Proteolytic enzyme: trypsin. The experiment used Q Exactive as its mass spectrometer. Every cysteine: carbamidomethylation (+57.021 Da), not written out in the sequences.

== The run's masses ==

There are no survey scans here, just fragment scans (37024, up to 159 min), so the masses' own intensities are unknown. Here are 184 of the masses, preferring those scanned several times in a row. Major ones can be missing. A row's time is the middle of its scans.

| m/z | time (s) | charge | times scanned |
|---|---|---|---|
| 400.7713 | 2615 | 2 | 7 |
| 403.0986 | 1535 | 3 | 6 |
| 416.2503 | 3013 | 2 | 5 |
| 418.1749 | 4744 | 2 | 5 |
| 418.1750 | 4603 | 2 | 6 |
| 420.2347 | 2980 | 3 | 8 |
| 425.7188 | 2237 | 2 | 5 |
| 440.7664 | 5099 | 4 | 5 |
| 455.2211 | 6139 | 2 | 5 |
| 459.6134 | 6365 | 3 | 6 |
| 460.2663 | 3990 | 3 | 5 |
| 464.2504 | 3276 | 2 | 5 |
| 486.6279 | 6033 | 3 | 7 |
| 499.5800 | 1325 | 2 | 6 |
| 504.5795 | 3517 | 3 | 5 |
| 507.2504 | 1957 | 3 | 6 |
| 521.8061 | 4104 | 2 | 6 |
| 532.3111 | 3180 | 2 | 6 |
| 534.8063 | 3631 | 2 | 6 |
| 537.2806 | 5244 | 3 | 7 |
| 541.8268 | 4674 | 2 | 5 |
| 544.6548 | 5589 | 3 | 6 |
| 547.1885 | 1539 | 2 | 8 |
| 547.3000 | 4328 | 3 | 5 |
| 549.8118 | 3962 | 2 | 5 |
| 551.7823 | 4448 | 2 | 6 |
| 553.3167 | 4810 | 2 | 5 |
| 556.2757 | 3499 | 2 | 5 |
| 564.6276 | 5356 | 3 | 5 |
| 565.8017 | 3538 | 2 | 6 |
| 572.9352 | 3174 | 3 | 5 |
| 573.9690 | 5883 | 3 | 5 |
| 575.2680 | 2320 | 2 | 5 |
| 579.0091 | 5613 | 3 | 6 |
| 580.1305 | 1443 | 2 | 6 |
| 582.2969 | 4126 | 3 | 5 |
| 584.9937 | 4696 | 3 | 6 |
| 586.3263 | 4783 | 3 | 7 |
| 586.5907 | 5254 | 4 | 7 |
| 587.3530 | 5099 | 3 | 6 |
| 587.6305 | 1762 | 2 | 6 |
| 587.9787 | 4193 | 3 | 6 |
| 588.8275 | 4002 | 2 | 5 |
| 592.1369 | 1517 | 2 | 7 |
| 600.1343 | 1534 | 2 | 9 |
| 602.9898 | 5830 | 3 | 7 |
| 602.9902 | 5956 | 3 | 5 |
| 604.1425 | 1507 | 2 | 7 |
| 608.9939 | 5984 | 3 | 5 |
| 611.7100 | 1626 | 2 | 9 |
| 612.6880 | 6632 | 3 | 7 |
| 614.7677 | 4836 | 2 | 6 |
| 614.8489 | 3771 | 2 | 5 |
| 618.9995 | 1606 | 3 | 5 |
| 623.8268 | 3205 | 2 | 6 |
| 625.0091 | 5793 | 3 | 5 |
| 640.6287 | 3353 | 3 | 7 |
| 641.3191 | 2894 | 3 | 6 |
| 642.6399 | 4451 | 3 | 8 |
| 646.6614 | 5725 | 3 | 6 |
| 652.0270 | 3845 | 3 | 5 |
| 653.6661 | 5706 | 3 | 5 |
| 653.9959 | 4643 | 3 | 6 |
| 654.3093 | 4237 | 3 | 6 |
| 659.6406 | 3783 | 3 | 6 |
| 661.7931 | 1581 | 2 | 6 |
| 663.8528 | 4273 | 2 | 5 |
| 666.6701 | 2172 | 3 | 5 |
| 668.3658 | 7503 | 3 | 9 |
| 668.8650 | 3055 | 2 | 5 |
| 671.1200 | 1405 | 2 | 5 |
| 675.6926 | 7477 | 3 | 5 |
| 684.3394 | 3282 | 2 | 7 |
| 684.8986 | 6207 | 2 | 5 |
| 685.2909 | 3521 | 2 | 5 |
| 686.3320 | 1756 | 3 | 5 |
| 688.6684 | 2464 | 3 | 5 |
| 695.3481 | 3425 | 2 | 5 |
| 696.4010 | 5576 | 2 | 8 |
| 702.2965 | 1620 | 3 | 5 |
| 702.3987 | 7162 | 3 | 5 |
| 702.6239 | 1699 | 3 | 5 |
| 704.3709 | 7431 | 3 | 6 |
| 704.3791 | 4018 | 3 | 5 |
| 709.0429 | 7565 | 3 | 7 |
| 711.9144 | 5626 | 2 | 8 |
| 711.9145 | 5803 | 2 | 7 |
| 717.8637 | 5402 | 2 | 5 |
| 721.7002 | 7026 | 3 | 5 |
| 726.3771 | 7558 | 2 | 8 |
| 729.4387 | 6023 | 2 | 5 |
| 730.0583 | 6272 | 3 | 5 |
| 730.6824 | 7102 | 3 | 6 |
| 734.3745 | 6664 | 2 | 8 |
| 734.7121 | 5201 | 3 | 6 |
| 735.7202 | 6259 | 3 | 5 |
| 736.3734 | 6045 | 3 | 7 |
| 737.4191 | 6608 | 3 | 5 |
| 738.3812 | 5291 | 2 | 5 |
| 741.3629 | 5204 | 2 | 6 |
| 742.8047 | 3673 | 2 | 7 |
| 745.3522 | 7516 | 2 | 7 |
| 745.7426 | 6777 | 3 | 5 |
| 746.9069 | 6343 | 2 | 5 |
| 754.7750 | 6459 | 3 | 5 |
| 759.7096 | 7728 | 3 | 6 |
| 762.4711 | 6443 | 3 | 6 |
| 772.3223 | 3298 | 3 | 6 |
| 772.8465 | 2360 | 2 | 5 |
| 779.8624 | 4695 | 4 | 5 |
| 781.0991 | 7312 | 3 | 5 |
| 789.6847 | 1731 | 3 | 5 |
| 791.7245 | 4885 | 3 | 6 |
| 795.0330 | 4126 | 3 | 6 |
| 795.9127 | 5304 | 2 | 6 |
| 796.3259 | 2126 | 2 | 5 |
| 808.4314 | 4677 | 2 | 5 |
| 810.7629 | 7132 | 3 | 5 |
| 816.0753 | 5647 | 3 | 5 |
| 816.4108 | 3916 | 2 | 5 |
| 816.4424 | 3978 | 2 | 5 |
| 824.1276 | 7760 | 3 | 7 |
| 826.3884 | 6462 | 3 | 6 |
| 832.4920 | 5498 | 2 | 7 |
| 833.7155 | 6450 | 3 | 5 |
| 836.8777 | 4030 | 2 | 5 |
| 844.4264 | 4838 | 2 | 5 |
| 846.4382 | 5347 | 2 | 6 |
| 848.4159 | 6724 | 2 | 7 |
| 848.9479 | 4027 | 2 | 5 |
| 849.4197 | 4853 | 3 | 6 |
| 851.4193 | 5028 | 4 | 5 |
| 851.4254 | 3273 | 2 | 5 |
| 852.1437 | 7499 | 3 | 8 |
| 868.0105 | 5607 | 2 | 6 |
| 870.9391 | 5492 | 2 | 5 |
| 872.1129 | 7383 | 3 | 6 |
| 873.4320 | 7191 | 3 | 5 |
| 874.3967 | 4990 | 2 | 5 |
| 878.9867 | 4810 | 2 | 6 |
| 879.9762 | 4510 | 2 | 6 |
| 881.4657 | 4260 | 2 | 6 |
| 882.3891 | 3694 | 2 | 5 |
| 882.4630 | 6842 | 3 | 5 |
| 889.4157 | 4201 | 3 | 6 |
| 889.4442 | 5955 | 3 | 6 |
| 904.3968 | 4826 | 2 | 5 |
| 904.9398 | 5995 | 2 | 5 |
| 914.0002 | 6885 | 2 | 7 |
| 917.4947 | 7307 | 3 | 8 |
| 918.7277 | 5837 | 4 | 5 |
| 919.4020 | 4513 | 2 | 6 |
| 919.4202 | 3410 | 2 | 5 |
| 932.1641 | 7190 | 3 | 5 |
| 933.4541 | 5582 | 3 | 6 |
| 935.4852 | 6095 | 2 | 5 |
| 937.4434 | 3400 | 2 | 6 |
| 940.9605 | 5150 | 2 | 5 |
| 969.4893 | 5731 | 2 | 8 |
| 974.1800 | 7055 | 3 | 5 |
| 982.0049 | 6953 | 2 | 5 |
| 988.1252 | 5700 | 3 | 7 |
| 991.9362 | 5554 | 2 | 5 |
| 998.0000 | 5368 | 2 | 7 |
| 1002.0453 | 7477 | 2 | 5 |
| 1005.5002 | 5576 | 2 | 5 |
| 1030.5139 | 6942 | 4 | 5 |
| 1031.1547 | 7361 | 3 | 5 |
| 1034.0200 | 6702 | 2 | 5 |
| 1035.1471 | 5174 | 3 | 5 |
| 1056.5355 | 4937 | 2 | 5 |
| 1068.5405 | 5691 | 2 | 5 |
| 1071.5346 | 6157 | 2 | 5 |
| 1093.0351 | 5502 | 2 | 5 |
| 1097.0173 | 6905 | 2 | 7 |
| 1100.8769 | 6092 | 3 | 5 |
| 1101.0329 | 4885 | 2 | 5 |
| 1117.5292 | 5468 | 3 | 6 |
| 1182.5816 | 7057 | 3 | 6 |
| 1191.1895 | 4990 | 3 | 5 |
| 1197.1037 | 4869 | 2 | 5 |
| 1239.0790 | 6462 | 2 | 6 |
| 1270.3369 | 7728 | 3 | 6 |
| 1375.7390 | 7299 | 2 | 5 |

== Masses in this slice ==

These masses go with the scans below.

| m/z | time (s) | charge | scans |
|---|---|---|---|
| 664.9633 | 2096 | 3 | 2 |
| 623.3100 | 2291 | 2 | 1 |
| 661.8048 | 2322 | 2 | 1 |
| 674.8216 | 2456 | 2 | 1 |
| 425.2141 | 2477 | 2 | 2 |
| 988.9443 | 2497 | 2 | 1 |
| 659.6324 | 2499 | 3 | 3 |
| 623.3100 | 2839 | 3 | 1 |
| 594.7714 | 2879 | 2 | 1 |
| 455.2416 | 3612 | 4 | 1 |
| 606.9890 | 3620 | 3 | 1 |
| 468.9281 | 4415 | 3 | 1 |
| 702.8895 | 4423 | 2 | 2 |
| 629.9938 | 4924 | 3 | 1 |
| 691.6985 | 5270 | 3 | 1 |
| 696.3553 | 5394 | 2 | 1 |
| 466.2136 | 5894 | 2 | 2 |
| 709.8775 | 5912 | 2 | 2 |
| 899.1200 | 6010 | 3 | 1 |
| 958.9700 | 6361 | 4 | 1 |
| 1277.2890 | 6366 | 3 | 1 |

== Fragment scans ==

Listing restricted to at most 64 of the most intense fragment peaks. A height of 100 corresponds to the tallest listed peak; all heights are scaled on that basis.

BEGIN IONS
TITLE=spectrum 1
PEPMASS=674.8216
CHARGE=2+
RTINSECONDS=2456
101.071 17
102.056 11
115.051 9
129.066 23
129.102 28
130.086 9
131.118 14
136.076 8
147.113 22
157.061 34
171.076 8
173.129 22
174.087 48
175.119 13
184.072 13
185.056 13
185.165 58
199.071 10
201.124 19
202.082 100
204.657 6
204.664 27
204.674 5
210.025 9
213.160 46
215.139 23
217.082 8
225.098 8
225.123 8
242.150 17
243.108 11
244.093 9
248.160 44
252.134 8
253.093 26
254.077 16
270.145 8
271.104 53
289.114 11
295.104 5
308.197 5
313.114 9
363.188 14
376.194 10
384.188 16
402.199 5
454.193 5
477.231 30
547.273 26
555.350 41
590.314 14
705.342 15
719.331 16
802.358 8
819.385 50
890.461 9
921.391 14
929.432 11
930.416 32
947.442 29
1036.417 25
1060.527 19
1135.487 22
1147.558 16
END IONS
Explained peaks:
ion	m/z
y1 +K	147.11
y2 +T	248.16
y3 +D	363.19
y4 +N	477.23
y5 +L	590.31
y6 +D	705.34
y7 +N	819.39
y8 +Q	947.44
y9 +L	1060.53
y10 +S	1147.56
b2 +NS	202.08
b3 +S	289.11
b4 +L	402.20
y1-H2O	129.10
y1-NH3	130.09
y7-NH3	802.36
y8-H2O	929.43
y8-NH3	930.42
b2-H2O	184.07
b2-NH3	185.06
b3-H2O	271.10
b4-H2O	384.19
a2	174.09
int. SL-CO	173.13
int. DT-H2O	199.07
int. SL	201.12
int. DT	217.08
int. LQ	242.15
int. QN	243.11
imm(Q)	101.07
Leading candidate: NSSLQNDLNDTK (0.99)

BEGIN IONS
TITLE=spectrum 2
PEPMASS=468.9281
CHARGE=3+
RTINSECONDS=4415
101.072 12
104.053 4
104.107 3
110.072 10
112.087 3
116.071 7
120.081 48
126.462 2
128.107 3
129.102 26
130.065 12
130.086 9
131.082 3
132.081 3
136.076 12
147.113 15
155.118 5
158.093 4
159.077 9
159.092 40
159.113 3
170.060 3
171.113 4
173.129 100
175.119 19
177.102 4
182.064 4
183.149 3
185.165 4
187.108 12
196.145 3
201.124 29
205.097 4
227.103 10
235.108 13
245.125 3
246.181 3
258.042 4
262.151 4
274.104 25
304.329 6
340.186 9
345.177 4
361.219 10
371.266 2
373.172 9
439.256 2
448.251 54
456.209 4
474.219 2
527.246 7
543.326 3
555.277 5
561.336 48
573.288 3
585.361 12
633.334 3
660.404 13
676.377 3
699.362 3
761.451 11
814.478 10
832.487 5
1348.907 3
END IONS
Explained peaks:
ion	m/z
y1 +R	175.12
y2 +S	262.15
y3 +V	361.22
y4 +S	448.25
y5 +L	561.34
y6 +V	660.40
y7 +T	761.45
y8 +A	832.49
b2 +TV	201.12
b5 +SAD	474.22
b6 +V	573.29
y1-NH3	158.09
y2-NH3	245.13
y5-H2O	543.33
y8-H2O	814.48
b5-H2O	456.21
b6-H2O	555.28
a2	173.13
int. SA-CO	131.08
int. SA	159.08
int. VS-CO	159.11
int. VA	171.11
int. VS	187.11
int. SAD	274.10
int. VSAD	373.17
imm(R-NH3)	112.09
Leading candidate: TVSADVATVLSVSR (0.99)

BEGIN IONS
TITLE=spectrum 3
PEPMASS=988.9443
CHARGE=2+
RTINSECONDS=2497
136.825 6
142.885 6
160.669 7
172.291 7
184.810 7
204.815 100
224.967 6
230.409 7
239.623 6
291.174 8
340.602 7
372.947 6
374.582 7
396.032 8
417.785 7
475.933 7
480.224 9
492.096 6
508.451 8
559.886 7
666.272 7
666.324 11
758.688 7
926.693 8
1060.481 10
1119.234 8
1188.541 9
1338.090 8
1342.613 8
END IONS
Explained peaks:
ion	m/z
y4	480.22
y6 +SV	666.32
y9 +HEQ	1060.48
y10 +Q	1188.54
y12-CH4SO	1342.61
Leading candidate: ELEAQAM[Oxidation]QHEQSVSSMR (0.90)

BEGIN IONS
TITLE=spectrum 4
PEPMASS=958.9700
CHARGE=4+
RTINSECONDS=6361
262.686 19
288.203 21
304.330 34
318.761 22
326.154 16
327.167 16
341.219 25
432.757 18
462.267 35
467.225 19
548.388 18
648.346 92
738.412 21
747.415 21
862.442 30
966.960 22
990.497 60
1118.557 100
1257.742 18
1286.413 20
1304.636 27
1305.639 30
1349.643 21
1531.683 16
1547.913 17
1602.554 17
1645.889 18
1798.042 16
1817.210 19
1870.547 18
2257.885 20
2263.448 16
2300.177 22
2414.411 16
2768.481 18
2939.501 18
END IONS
Explained peaks:
ion	m/z
y2 +LR	288.20
y4 +SS	462.27
y5 +W	648.35
y6 +V	747.42
y7 +D	862.44
y8 +Q	990.50
y10 +GA	1118.56
y11 +W	1304.64
b8	738.41
int. PPM	326.15
y11 13C	1305.64
Leading candidate: SNGLGPVLSGNTAFPVINCPPMSSQWGAQDVWSSLR with an M+3 precursor (0.90)

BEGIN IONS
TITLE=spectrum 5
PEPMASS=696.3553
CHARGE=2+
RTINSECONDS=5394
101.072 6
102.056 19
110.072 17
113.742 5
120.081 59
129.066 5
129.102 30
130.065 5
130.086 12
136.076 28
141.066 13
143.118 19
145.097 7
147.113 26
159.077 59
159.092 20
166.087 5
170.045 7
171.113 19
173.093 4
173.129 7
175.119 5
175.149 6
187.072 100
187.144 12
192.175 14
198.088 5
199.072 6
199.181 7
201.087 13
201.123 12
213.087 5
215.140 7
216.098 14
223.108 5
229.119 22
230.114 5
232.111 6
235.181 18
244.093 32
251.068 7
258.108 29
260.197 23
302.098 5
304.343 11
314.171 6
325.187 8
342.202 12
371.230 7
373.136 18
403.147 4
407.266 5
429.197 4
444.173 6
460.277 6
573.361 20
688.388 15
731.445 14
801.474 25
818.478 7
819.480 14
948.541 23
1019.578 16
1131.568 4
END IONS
Explained peaks:
ion	m/z
y1 +K	147.11
y2 +I	260.20
y4 +AE	460.28
y5 +L	573.36
y6 +D	688.39
y7 +L	801.47
y8 +F	948.54
y9 +A	1019.58
b2 +DA	187.07
b3 +G	244.09
b4 +E	373.14
b5 +A	444.17
y1-H2O	129.10
y1-NH3	130.09
y3-H2O	371.23
a2	159.08
a3	216.10
int. AG-CO	101.07
int. AG	129.07
int. EA-CO	173.09
int. EA	201.09
int. LD-CO	201.12
int. LD	229.12
int. AGE	258.11
int. LAE	314.17
int. LDL	342.20
int. DLAE	429.20
imm(E)	102.06
imm(F)	120.08
Leading candidate: DAGEAFLDLAEIK (0.99)

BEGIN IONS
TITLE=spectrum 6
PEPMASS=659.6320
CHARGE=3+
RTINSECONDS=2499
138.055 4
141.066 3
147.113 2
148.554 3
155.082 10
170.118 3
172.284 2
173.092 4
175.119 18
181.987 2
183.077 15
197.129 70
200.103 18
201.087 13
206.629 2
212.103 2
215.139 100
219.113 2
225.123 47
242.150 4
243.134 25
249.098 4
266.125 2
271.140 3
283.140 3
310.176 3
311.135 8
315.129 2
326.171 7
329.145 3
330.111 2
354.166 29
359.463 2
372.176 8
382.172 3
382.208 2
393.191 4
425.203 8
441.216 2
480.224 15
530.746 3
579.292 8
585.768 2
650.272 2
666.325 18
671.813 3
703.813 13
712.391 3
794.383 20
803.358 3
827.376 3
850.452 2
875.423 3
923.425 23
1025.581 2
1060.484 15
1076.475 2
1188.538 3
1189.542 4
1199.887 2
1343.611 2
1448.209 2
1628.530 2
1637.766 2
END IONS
The same neutral mass as scan 3, at another charge and at about the same time. Shared peaks include scan 3's y4, y6, y9 and y10.
Explained peaks:
ion	m/z
y1 +R	175.12
y3 +SM	393.19
y4 +S	480.22
y5 +V	579.29
y6 +S	666.33
y7 +Q	794.38
y8 +E	923.43
y9 +H	1060.48
y9^2+	530.75
y10 +Q	1188.54
y12^2+ +AM[Oxidation]	703.81
y14^2+ +AQ	803.36
b2 +EL	243.13
b3 +E	372.18
y10-H2O^2+	585.77
y12-CH4SO^2+	671.81
b2-H2O	225.12
b3-H2O	354.17
b4-H2O	425.20
a2	215.14
int. EA-CO	173.09
int. EA-H2O	183.08
int. AQ	200.10
int. EA	201.09
int. QH	266.13
int. AQA	271.14
int. EAQ-H2O	311.14
int. EAQ	329.15
y10 13C	1189.54
Leading candidate: ELEAQAM[Oxidation]QHEQSVSSMR (0.99)

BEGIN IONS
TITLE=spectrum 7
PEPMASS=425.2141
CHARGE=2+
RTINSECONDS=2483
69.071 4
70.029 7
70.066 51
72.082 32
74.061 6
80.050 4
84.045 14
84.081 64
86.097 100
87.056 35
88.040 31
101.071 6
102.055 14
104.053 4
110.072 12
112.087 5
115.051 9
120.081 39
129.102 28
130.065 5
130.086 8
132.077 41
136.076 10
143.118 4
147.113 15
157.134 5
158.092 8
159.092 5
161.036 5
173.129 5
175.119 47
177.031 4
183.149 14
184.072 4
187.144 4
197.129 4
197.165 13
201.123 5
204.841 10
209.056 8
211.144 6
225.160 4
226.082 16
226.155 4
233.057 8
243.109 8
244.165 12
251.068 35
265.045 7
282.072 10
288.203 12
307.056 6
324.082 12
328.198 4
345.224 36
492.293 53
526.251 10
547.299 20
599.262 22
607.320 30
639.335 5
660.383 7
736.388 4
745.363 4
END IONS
Explained peaks:
ion	m/z
y1 +R	175.12
y2 +I	288.20
y3 +G	345.22
y4 +F	492.29
y5 +D	607.32
b2 +NQ	243.11
y1-NH3	158.09
y3-NH3	328.20
b2-NH3	226.08
a1	87.06
imm(Q-NH3)	84.05
imm(L/I)	86.10
imm(D)	88.04
imm(Q)	101.07
imm(R-NH3)	112.09
imm(F)	120.08
Leading candidate: NQDFGIR (0.50); else NQDFGLR (0.50)
Mass alone cannot separate the I and L versions.

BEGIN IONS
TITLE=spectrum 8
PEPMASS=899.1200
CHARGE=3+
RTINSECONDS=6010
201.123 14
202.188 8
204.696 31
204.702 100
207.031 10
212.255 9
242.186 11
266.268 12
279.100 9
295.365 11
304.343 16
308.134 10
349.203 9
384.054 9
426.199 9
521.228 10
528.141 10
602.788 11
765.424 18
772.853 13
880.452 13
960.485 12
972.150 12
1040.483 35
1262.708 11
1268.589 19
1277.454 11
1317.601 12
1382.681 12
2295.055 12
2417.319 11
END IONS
Explained peaks:
ion	m/z
y7	765.42
y8 +D	880.45
y9 +C	1040.48
y11 +DI	1268.59
b2 +IK	242.19
Leading candidate: IKPEGVGEVQEFIDICDYAVGLSR with an M+1 precursor (0.60); else another sequence or form (0.40)

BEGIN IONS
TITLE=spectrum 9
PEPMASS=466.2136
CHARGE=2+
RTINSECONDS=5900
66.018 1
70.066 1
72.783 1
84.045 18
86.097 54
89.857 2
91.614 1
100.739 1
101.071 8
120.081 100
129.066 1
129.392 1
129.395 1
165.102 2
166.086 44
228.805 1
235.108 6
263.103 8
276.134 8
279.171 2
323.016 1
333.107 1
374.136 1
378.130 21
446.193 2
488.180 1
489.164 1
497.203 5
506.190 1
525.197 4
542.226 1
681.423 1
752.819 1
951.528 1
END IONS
Explained peaks:
ion	m/z
y1 +F	166.09
y2 +L	279.17
b2 +FD	263.10
b3 +D	378.13
b4 +F	525.20
a2	235.11
a4	497.20
int. FQ	276.13
int. DDFQ	506.19
imm(Q-NH3)	84.05
imm(L/I)	86.10
imm(Q)	101.07
imm(F)	120.08
Leading candidate: FDDFQLF (0.95)

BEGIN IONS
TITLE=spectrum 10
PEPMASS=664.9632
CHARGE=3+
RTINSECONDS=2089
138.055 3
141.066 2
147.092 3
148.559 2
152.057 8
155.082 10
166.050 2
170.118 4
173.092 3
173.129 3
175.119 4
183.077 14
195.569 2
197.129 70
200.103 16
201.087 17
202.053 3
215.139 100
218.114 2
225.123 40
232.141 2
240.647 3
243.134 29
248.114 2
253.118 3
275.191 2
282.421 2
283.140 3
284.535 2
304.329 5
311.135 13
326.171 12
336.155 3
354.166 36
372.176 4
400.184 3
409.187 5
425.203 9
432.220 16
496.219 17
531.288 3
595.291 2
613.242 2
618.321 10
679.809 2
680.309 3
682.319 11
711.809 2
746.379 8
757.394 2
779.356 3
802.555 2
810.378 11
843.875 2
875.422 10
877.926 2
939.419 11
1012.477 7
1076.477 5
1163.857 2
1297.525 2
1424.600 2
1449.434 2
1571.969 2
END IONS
Compared with scan 6, this peptide measures about 15.99 Da heavier. The peaks in common include scan 6's b2, b3 and y1. Moved by the same mass: scan 6's y3 to 409.19, y4 to 496.22, y5 to 595.29, y6 to 682.32, y7 to 810.38.
Explained peaks:
ion	m/z
y1 +R	175.12
y3 +SM[Oxidation]	409.19
y4 +S	496.22
y5 +V	595.29
y6 +S	682.32
y7 +Q	810.38
y8 +E	939.42
y9 +H	1076.48
y12^2+ +AM[Oxidation]Q	711.81
b2 +EL	243.13
b3 +E	372.18
y4-CH4SO	432.22
y5-CH4SO	531.29
y6-CH4SO	618.32
y7-CH4SO	746.38
y8-CH4SO	875.42
y9-CH4SO	1012.48
y12-CH4SO^2+	679.81
b2-H2O	225.12
b3-H2O	354.17
b4-H2O	425.20
a2	215.14
int. EA-CO	173.09
int. EA-H2O	183.08
int. AQ	200.10
int. EA	201.09
int. EAQA	400.18
y12-CH4SO^2+ 13C	680.31
Leading candidate: ELEAQAM[Oxidation]QHEQSVSSM[Oxidation]R (0.99)

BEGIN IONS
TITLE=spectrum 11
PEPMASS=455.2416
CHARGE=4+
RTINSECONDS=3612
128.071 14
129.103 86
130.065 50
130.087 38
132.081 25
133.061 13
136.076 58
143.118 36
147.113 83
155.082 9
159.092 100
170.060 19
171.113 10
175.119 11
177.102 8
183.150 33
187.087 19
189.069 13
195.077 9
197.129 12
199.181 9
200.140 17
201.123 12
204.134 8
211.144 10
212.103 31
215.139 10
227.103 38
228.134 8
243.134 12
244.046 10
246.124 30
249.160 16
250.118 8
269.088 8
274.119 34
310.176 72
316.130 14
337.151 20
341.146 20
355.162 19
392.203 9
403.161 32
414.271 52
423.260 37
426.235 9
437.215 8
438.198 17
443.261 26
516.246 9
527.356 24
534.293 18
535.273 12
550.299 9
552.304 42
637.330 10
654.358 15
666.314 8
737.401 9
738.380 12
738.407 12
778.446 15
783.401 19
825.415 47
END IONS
Explained peaks:
ion	m/z
y1 +K	147.11
y2 +Y	310.18
y3 +L	423.26
y4 +E	552.30
y5 +W	738.38
y6 +S	825.42
b2^2+ +KK	129.10
b4 +AD	443.26
b6 +PN	654.36
b7 +E	783.40
b7^2+	392.20
y1-NH3	130.09
y4-H2O	534.29
y4-NH3	535.27
b4-NH3	426.24
b6-NH3	637.33
int. PI-CO	183.15
int. KA	200.14
int. IS	201.12
int. PI	211.14
int. PN	212.10
int. EL-CO	215.14
int. EP	227.10
int. EL	243.13
int. SW-CO	246.12
int. SW	274.12
int. WE	316.13
int. PNE	341.15
int. SWE	403.16
int. PNEP	438.20
int. ISWE	516.25
imm(Y)	136.08
imm(W)	159.09
Leading candidate: KKADPNEPISWELYK (0.99)

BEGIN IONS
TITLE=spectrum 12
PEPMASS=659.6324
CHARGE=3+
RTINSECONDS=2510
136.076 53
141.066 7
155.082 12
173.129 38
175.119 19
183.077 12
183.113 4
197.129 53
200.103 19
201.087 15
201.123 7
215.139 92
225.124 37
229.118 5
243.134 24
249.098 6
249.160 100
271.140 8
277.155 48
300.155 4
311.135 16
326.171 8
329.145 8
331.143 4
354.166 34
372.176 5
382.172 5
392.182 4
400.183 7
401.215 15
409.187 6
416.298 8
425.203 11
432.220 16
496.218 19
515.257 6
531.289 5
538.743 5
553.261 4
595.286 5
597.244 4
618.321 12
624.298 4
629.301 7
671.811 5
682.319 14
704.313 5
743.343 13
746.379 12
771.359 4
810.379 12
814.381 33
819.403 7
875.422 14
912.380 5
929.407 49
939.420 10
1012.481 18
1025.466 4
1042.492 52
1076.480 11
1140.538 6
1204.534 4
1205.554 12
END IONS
The same precursor as scan 6 and at about the same time. A modification may sit on another residue here, which would move the fragments between the two sites. Shared peaks include that scan's b2, b3 and y1.
Explained peaks:
ion	m/z
y1 +R	175.12
y3 +SM[Oxidation]	409.19
y4 +S	496.22
y5 +V	595.29
y6 +S	682.32
y7 +Q	810.38
y8 +E	939.42
y9 +H	1076.48
y9^2+	538.74
y10 +Q	1204.53
b2 +EL	243.13
b3 +E	372.18
y4-CH4SO	432.22
y5-CH4SO	531.29
y6-CH4SO	618.32
y7-CH4SO	746.38
y8-CH4SO	875.42
y9-CH4SO	1012.48
y10-CH4SO	1140.54
b2-H2O	225.12
b3-H2O	354.17
b4-H2O	425.20
b5-H2O	553.26
b6-H2O	624.30
a2	215.14
int. AQA	271.14
int. EAQ-H2O	311.14
int. EAQ	329.15
int. QAM	331.14
int. EAQA	400.18
Leading candidate: ELEAQAMQHEQSVSSM[Oxidation]R (0.99)
Probable co-eluting peptide: IYIDANNNPER [z=2] - b2 277.16, y3 401.22, y4 515.26, y5 629.30, y6 743.34, y7 814.38, y8 929.41, y9 1042.49, y10 1205.55

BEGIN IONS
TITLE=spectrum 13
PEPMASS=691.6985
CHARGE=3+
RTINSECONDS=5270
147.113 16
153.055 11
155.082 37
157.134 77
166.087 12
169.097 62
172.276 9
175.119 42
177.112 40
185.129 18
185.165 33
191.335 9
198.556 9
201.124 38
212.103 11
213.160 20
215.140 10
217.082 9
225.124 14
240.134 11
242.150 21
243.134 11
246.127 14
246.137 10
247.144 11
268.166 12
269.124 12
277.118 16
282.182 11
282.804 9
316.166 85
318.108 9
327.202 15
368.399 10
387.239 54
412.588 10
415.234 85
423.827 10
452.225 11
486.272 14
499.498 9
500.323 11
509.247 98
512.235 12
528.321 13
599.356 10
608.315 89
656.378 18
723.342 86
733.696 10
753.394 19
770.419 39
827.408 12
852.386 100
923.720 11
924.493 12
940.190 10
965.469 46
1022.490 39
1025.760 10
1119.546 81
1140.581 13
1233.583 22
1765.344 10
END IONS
Explained peaks:
ion	m/z
y1 +R	175.12
y3 +NY	452.23
y4 +G	509.25
y5 +V	608.32
y6 +D	723.34
y7 +E	852.39
y8 +L	965.47
y9 +G	1022.49
y10 +P	1119.55
y11 +N	1233.58
b2 +AL	185.13
b3 +P	282.18
b6 +AFV	599.36
a2	157.13
int. PG	155.08
int. PA	169.10
int. VI-CO	185.17
int. NP	212.10
int. VI	213.16
int. LE-CO	215.14
int. LE-H2O	225.12
int. IQ	242.15
int. LE	243.13
int. FV	247.14
int. PGL	268.17
int. NPG	269.12
int. PAF	316.17
int. PAFV	415.23
int. PGLED	512.24
int. PAFVI	528.32
int. PAFVIQ	656.38
Leading candidate: ALPAFVIQNPGLEDVGNYR (0.99)

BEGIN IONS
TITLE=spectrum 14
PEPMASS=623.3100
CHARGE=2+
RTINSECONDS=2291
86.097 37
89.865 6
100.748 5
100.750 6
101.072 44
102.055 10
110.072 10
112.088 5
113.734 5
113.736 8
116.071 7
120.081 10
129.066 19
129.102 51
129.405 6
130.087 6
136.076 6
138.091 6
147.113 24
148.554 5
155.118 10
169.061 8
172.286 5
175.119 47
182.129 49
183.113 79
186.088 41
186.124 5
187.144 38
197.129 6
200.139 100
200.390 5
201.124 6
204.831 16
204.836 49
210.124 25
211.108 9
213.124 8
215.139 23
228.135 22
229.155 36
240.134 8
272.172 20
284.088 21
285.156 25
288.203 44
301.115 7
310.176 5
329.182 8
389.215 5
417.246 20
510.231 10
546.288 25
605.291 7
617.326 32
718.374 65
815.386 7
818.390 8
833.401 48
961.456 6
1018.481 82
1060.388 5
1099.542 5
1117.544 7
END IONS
Explained peaks:
ion	m/z
y1 +R	175.12
y2 +L	288.20
y3 +E	417.25
y4 +E	546.29
y5 +A	617.33
y6 +T	718.37
y7 +D	833.40
y8 +Q	961.46
y9 +G	1018.48
y10 +V	1117.54
b2 +QV	228.14
b3 +G	285.16
y7-H2O	815.39
y10-H2O	1099.54
b2-H2O	210.12
b2-NH3	211.11
b5-H2O	510.23
a1	101.07
a2	200.14
int. GQ	186.09
int. GQD	301.12
imm(L/I)	86.10
imm(E)	102.06
imm(R-NH3)	112.09
Leading candidate: QVGQDTAEELR (0.99)

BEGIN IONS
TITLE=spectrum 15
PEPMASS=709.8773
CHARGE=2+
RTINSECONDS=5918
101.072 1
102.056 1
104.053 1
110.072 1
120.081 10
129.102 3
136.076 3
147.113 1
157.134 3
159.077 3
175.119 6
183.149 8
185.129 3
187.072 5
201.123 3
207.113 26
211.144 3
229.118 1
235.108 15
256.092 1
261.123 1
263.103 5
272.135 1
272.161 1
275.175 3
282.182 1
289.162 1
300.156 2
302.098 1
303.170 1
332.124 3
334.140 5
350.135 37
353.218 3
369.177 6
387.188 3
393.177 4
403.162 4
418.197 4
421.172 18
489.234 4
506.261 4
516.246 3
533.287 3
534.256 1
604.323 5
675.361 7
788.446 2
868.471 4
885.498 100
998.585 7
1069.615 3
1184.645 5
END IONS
Explained peaks:
ion	m/z
y1 +R	175.12
y2 +N	289.16
y4 +LM	533.29
y5 +A	604.32
y6 +A	675.36
y7 +L	788.45
y8 +P	885.50
y9 +L	998.59
y10 +A	1069.62
y11 +D	1184.65
b2 +SF	235.11
b3 +D	350.14
b4 +A	421.17
b5 +L	534.26
y2-NH3	272.14
b3-H2O	332.12
b4-H2O	403.16
b5-H2O	516.25
a2	207.11
a4	393.18
a5	506.26
int. AL-CO	157.13
int. DA-CO	159.08
int. LP-CO	183.15
int. AL	185.13
int. DA	187.07
int. LP	211.14
int. FD	263.10
int. ALP	282.18
int. DAL	300.16
int. FDA	334.14
int. PLAA	353.22
imm(M)	104.05
imm(F)	120.08
Leading candidate: SFDALPLAALMNR (0.99)

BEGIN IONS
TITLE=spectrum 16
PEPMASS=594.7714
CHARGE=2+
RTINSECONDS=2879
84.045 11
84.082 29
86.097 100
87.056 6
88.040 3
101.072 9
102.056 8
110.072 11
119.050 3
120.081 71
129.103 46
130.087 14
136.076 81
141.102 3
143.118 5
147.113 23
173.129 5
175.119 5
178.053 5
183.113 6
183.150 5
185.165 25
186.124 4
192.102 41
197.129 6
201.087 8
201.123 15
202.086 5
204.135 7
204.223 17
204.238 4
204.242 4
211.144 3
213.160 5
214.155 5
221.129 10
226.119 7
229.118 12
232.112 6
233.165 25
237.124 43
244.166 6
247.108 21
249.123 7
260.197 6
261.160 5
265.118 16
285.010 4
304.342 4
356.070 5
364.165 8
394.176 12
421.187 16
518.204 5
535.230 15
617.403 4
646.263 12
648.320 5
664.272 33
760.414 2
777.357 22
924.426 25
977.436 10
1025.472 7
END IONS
Explained peaks:
ion	m/z
y1 +K	147.11
y2 +G	204.14
y3 +C	364.17
y4 +G	421.19
y5 +N	535.23
y6 +E	664.27
y7 +I	777.36
y8 +F	924.43
y9 +T	1025.47
b2 +YT	265.12
y1-H2O	129.10
y1-NH3	130.09
y2-H2O	186.12
y5-NH3	518.20
y6-H2O	646.26
b2-H2O	247.11
b3-H2O	394.18
a2	237.12
int. TF-CO	221.13
int. FI-CO	233.17
int. TF	249.12
int. FI	261.16
imm(E-H2O)	84.05
imm(K-NH3)	84.08
imm(L/I)	86.10
imm(N)	87.06
imm(E)	102.06
imm(F)	120.08
imm(Y)	136.08
Leading candidate: YTFIENGCGK (0.99)

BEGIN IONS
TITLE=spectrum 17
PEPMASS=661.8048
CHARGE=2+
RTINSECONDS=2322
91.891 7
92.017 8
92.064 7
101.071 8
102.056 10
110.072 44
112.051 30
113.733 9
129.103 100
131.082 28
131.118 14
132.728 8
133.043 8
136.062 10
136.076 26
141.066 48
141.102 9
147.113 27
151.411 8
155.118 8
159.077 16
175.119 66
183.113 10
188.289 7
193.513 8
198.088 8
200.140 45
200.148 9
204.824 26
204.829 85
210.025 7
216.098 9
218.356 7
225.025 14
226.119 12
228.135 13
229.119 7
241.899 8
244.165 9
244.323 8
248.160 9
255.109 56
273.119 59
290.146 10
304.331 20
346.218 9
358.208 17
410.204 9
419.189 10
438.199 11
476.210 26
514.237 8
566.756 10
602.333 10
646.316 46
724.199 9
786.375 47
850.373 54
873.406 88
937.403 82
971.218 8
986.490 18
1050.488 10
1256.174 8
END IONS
Explained peaks:
ion	m/z
y1 +R	175.12
y2 +D	290.15
y3 +E	419.19
y4 +G	476.21
y6 +GL	646.32
y8 +GM[Oxidation]	850.37
y9 +S	937.40
y10 +L	1050.49
b2 +GT	159.08
b3 +N	273.12
y8-CH4SO	786.38
y9-CH4SO	873.41
y10-CH4SO	986.49
b2-H2O	141.07
b3-H2O	255.11
a2	131.08
int. GLG	228.14
imm(E)	102.06
Leading candidate: GTNLSGM[Oxidation]GLGEDR (0.99)

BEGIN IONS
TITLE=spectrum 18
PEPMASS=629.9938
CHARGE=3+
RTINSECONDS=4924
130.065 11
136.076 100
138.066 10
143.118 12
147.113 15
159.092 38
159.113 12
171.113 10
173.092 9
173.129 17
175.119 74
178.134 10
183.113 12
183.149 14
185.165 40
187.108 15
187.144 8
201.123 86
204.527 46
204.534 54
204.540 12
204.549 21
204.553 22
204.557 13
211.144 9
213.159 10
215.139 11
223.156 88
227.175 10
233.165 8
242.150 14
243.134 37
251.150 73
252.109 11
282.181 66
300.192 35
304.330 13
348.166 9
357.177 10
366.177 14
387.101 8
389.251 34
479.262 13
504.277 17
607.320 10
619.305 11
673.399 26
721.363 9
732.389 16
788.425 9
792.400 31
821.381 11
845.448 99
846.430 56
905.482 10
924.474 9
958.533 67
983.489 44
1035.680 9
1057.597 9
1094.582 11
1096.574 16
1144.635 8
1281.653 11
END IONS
Explained peaks:
ion	m/z
y1 +R	175.12
y3 +LT	389.25
y4 +D	504.28
y5 +D	619.31
y6 +L	732.39
y7 +N	846.43
y8 +H	983.49
y9 +L	1096.57
y11 +NA	1281.65
b2 +HL	251.15
b3 +D	366.18
b4 +L	479.26
b5 +Q	607.32
b6 +N	721.36
b7 +A	792.40
b8 +L	905.48
b3-H2O	348.17
a2	223.16
int. DLQ	357.18
Leading candidate: HLDLQNALHNLDDLTR (0.99)
Probable co-eluting peptide: ISVLGDALNSIR [z=2] - b2 201.12, b3 300.19, y6 673.40, y7 788.43, y8 845.45, y9 958.53, y10 1057.60, y11 1144.64

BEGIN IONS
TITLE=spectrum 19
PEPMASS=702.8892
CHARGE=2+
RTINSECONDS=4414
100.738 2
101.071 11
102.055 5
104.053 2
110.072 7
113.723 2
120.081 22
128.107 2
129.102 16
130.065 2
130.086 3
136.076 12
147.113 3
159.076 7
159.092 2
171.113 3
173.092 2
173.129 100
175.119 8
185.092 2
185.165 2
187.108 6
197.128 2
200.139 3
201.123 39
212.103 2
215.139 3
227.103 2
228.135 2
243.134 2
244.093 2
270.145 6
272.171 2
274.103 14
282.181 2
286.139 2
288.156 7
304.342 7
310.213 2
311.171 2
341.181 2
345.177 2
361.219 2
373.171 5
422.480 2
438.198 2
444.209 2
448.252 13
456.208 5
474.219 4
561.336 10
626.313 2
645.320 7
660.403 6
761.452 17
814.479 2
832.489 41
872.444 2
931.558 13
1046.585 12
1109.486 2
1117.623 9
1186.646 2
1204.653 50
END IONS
Same neutral mass as scan 2, at another charge and at about the same time. Recurring here: that scan's b5, y1, y3, y4, y5, y6, y7 and y8.
Explained peaks:
ion	m/z
y1 +R	175.12
y3 +VS	361.22
y4 +S	448.25
y5 +L	561.34
y6 +V	660.40
y7 +T	761.45
y8 +A	832.49
y9 +V	931.56
y10 +D	1046.59
y11 +A	1117.62
y12 +S	1204.65
b2 +TV	201.12
b3 +S	288.16
b5 +AD	474.22
y8-H2O	814.48
y12-H2O	1186.65
b3-H2O	270.15
b4-H2O	341.18
b5-H2O	456.21
b7-H2O	626.31
a2	173.13
int. SA	159.08
int. VA	171.11
int. AT	173.09
int. VS	187.11
int. SAD	274.10
int. ADV	286.14
int. VSAD	373.17
Leading candidate: TVSADVATVLSVSR (0.99)

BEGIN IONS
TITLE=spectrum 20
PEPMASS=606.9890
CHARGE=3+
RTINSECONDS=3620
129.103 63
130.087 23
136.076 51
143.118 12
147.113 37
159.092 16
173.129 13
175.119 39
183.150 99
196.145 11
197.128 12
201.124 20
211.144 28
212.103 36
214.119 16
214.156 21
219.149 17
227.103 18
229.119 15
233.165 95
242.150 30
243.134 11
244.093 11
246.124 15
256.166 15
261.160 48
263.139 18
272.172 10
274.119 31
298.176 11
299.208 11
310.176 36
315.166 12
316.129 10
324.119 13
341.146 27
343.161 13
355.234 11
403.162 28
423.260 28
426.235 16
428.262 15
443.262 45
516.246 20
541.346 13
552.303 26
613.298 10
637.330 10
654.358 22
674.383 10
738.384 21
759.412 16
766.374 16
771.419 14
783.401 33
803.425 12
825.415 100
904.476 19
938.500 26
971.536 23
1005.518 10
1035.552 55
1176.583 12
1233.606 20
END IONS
Explained peaks:
ion	m/z
y1 +K	147.11
y2 +Y	310.18
y3 +L	423.26
y4 +E	552.30
y5 +W	738.38
y6 +S	825.42
y7 +I	938.50
y8 +P	1035.55
b2^2+ +KK	129.10
b4 +AD	443.26
b6 +PN	654.36
b7 +E	783.40
y1-NH3	130.09
b4-NH3	426.24
b6-NH3	637.33
b7-NH3	766.37
int. PIS	298.18
int. KAD	315.17
int. PNE	341.15
int. SWE	403.16
int. ISWE	516.25
int. PISWE	613.30
imm(Y)	136.08
imm(W)	159.09
Leading candidate: KKADPNEPISWELYK with an M+1 precursor (0.99)

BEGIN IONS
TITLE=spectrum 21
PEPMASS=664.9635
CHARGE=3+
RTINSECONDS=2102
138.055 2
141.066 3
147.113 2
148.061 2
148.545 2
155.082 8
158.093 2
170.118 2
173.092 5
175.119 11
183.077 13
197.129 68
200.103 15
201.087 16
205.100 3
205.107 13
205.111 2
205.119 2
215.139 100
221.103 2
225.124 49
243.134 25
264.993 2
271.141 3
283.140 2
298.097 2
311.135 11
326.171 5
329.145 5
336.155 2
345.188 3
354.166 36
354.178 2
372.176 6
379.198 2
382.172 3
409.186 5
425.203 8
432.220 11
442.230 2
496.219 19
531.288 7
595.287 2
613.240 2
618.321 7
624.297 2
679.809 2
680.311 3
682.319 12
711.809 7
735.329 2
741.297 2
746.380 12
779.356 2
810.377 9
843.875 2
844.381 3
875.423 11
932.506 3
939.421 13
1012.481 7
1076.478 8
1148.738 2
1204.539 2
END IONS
The same precursor as scan 10 and at about the same time. Recurring here: scan 10's y3, y4, y5, y6, y7, y8, y9 and y12^2+.
Explained peaks:
ion	m/z
y1 +R	175.12
y3 +SM[Oxidation]	409.19
y4 +S	496.22
y5 +V	595.29
y6 +S	682.32
y7 +Q	810.38
y8 +E	939.42
y9 +H	1076.48
y10 +Q	1204.54
y12^2+ +AM[Oxidation]	711.81
b2 +EL	243.13
b3 +E	372.18
y1-NH3	158.09
y3-CH4SO	345.19
y4-CH4SO	432.22
y5-CH4SO	531.29
y6-CH4SO	618.32
y7-CH4SO	746.38
y8-CH4SO	875.42
y9-CH4SO	1012.48
y12-CH4SO^2+	679.81
b2-H2O	225.12
b3-H2O	354.17
b4-H2O	425.20
b6-H2O	624.30
a2	215.14
int. EA-CO	173.09
int. EA-H2O	183.08
int. AQ	200.10
int. EA	201.09
int. AQA	271.14
int. EAQ-H2O	311.14
int. EAQ	329.15
int. LEAQ	442.23
y12-CH4SO^2+ 13C	680.31
Leading candidate: ELEAQAM[Oxidation]QHEQSVSSM[Oxidation]R (0.99)

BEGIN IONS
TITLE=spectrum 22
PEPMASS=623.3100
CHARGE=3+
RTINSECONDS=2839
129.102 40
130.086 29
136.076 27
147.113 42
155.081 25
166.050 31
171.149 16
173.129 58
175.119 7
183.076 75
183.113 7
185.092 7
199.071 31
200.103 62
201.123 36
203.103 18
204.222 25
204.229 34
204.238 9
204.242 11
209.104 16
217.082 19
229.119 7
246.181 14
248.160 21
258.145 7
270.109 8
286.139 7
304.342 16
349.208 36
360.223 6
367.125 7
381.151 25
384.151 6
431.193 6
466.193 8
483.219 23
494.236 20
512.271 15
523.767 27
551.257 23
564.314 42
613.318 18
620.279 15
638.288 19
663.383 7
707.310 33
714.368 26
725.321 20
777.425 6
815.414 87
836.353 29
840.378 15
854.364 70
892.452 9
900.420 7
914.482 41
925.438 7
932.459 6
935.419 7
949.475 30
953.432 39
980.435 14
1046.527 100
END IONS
Explained peaks:
ion	m/z
y1 +K	147.11
y2 +T	248.16
y3 +T	349.21
y4 +Y	512.27
y5 +T	613.32
y6 +T	714.37
y7 +T	815.41
y8 +V	914.48
b2 +HA	209.10
b4 +GD	381.15
b5 +L	494.24
b6 +G	551.26
b7 +S	638.29
b8 +S	725.32
b9 +E	854.36
b10 +V	953.43
y1-H2O	129.10
y1-NH3	130.09
b7-H2O	620.28
b8-H2O	707.31
b9-H2O	836.35
b10-H2O	935.42
a10	925.44
int. VT-CO	173.13
int. VT-H2O	183.11
int. TT-H2O	185.09
int. SE-H2O	199.07
int. VT	201.12
int. TT	203.10
int. SE	217.08
int. DL	229.12
int. LGS	258.15
int. GDL	286.14
imm(Y)	136.08
Leading candidate: HAGDLGSSEVVTTTYTTK with an M+1 precursor (0.99)

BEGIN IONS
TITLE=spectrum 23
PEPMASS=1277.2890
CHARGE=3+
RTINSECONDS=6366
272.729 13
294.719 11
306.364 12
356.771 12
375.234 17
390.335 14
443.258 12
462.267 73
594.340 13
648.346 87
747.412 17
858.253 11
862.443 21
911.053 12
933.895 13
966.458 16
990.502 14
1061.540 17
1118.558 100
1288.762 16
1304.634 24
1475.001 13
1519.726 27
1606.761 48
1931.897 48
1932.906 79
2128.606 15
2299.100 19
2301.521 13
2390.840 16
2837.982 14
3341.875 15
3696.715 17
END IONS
Explained peaks:
ion	m/z
y3 +SLR	375.23
y4 +S	462.27
y5 +W	648.35
y6 +V	747.41
y7 +D	862.44
y8 +Q	990.50
y9 +A	1061.54
y10 +G	1118.56
y11 +W	1304.63
y13 +SQ	1519.73
y14 +S	1606.76
y17 +PPM	1931.90
y17^2+	966.46
y17 13C	1932.91
Leading candidate: SNGLGPVLSGNTAFPVINCPPMSSQWGAQDVWSSLR (0.90)

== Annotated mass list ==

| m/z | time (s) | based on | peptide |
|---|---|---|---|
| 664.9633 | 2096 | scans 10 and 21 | ELEAQAM[Oxidation]QHEQSVSSM[Oxidation]R |
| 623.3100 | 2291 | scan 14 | QVGQDTAEELR |
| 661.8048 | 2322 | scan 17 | GTNLSGM[Oxidation]GLGEDR |
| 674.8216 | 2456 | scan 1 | NSSLQNDLNDTK |
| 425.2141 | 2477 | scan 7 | NQDFGIR (I or L uncertain) |
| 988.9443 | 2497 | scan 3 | ELEAQAM[Oxidation]QHEQSVSSMR |
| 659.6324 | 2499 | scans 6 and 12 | ELEAQAMQHEQSVSSM[Oxidation]R |
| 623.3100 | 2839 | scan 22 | HAGDLGSSEVVTTTYTTK with an M+1 precursor |
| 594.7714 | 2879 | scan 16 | YTFIENGCGK |
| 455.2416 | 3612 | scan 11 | KKADPNEPISWELYK |
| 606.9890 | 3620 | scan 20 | KKADPNEPISWELYK with an M+1 precursor |
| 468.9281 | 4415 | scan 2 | TVSADVATVLSVSR |
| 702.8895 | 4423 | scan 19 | TVSADVATVLSVSR |
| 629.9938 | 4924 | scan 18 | HLDLQNALHNLDDLTR |
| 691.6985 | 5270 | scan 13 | ALPAFVIQNPGLEDVGNYR |
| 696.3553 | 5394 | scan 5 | DAGEAFLDLAEIK |
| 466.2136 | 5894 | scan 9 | FDDFQLF |
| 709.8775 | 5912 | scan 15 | SFDALPLAALMNR |
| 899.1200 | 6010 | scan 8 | IKPEGVGEVQEFIDICDYAVGLSR with an M+1 precursor (uncertain) |
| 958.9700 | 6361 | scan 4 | SNGLGPVLSGNTAFPVINCPPMSSQWGAQDVWSSLR with an M+3 precursor |
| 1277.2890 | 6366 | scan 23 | SNGLGPVLSGNTAFPVINCPPMSSQWGAQDVWSSLR |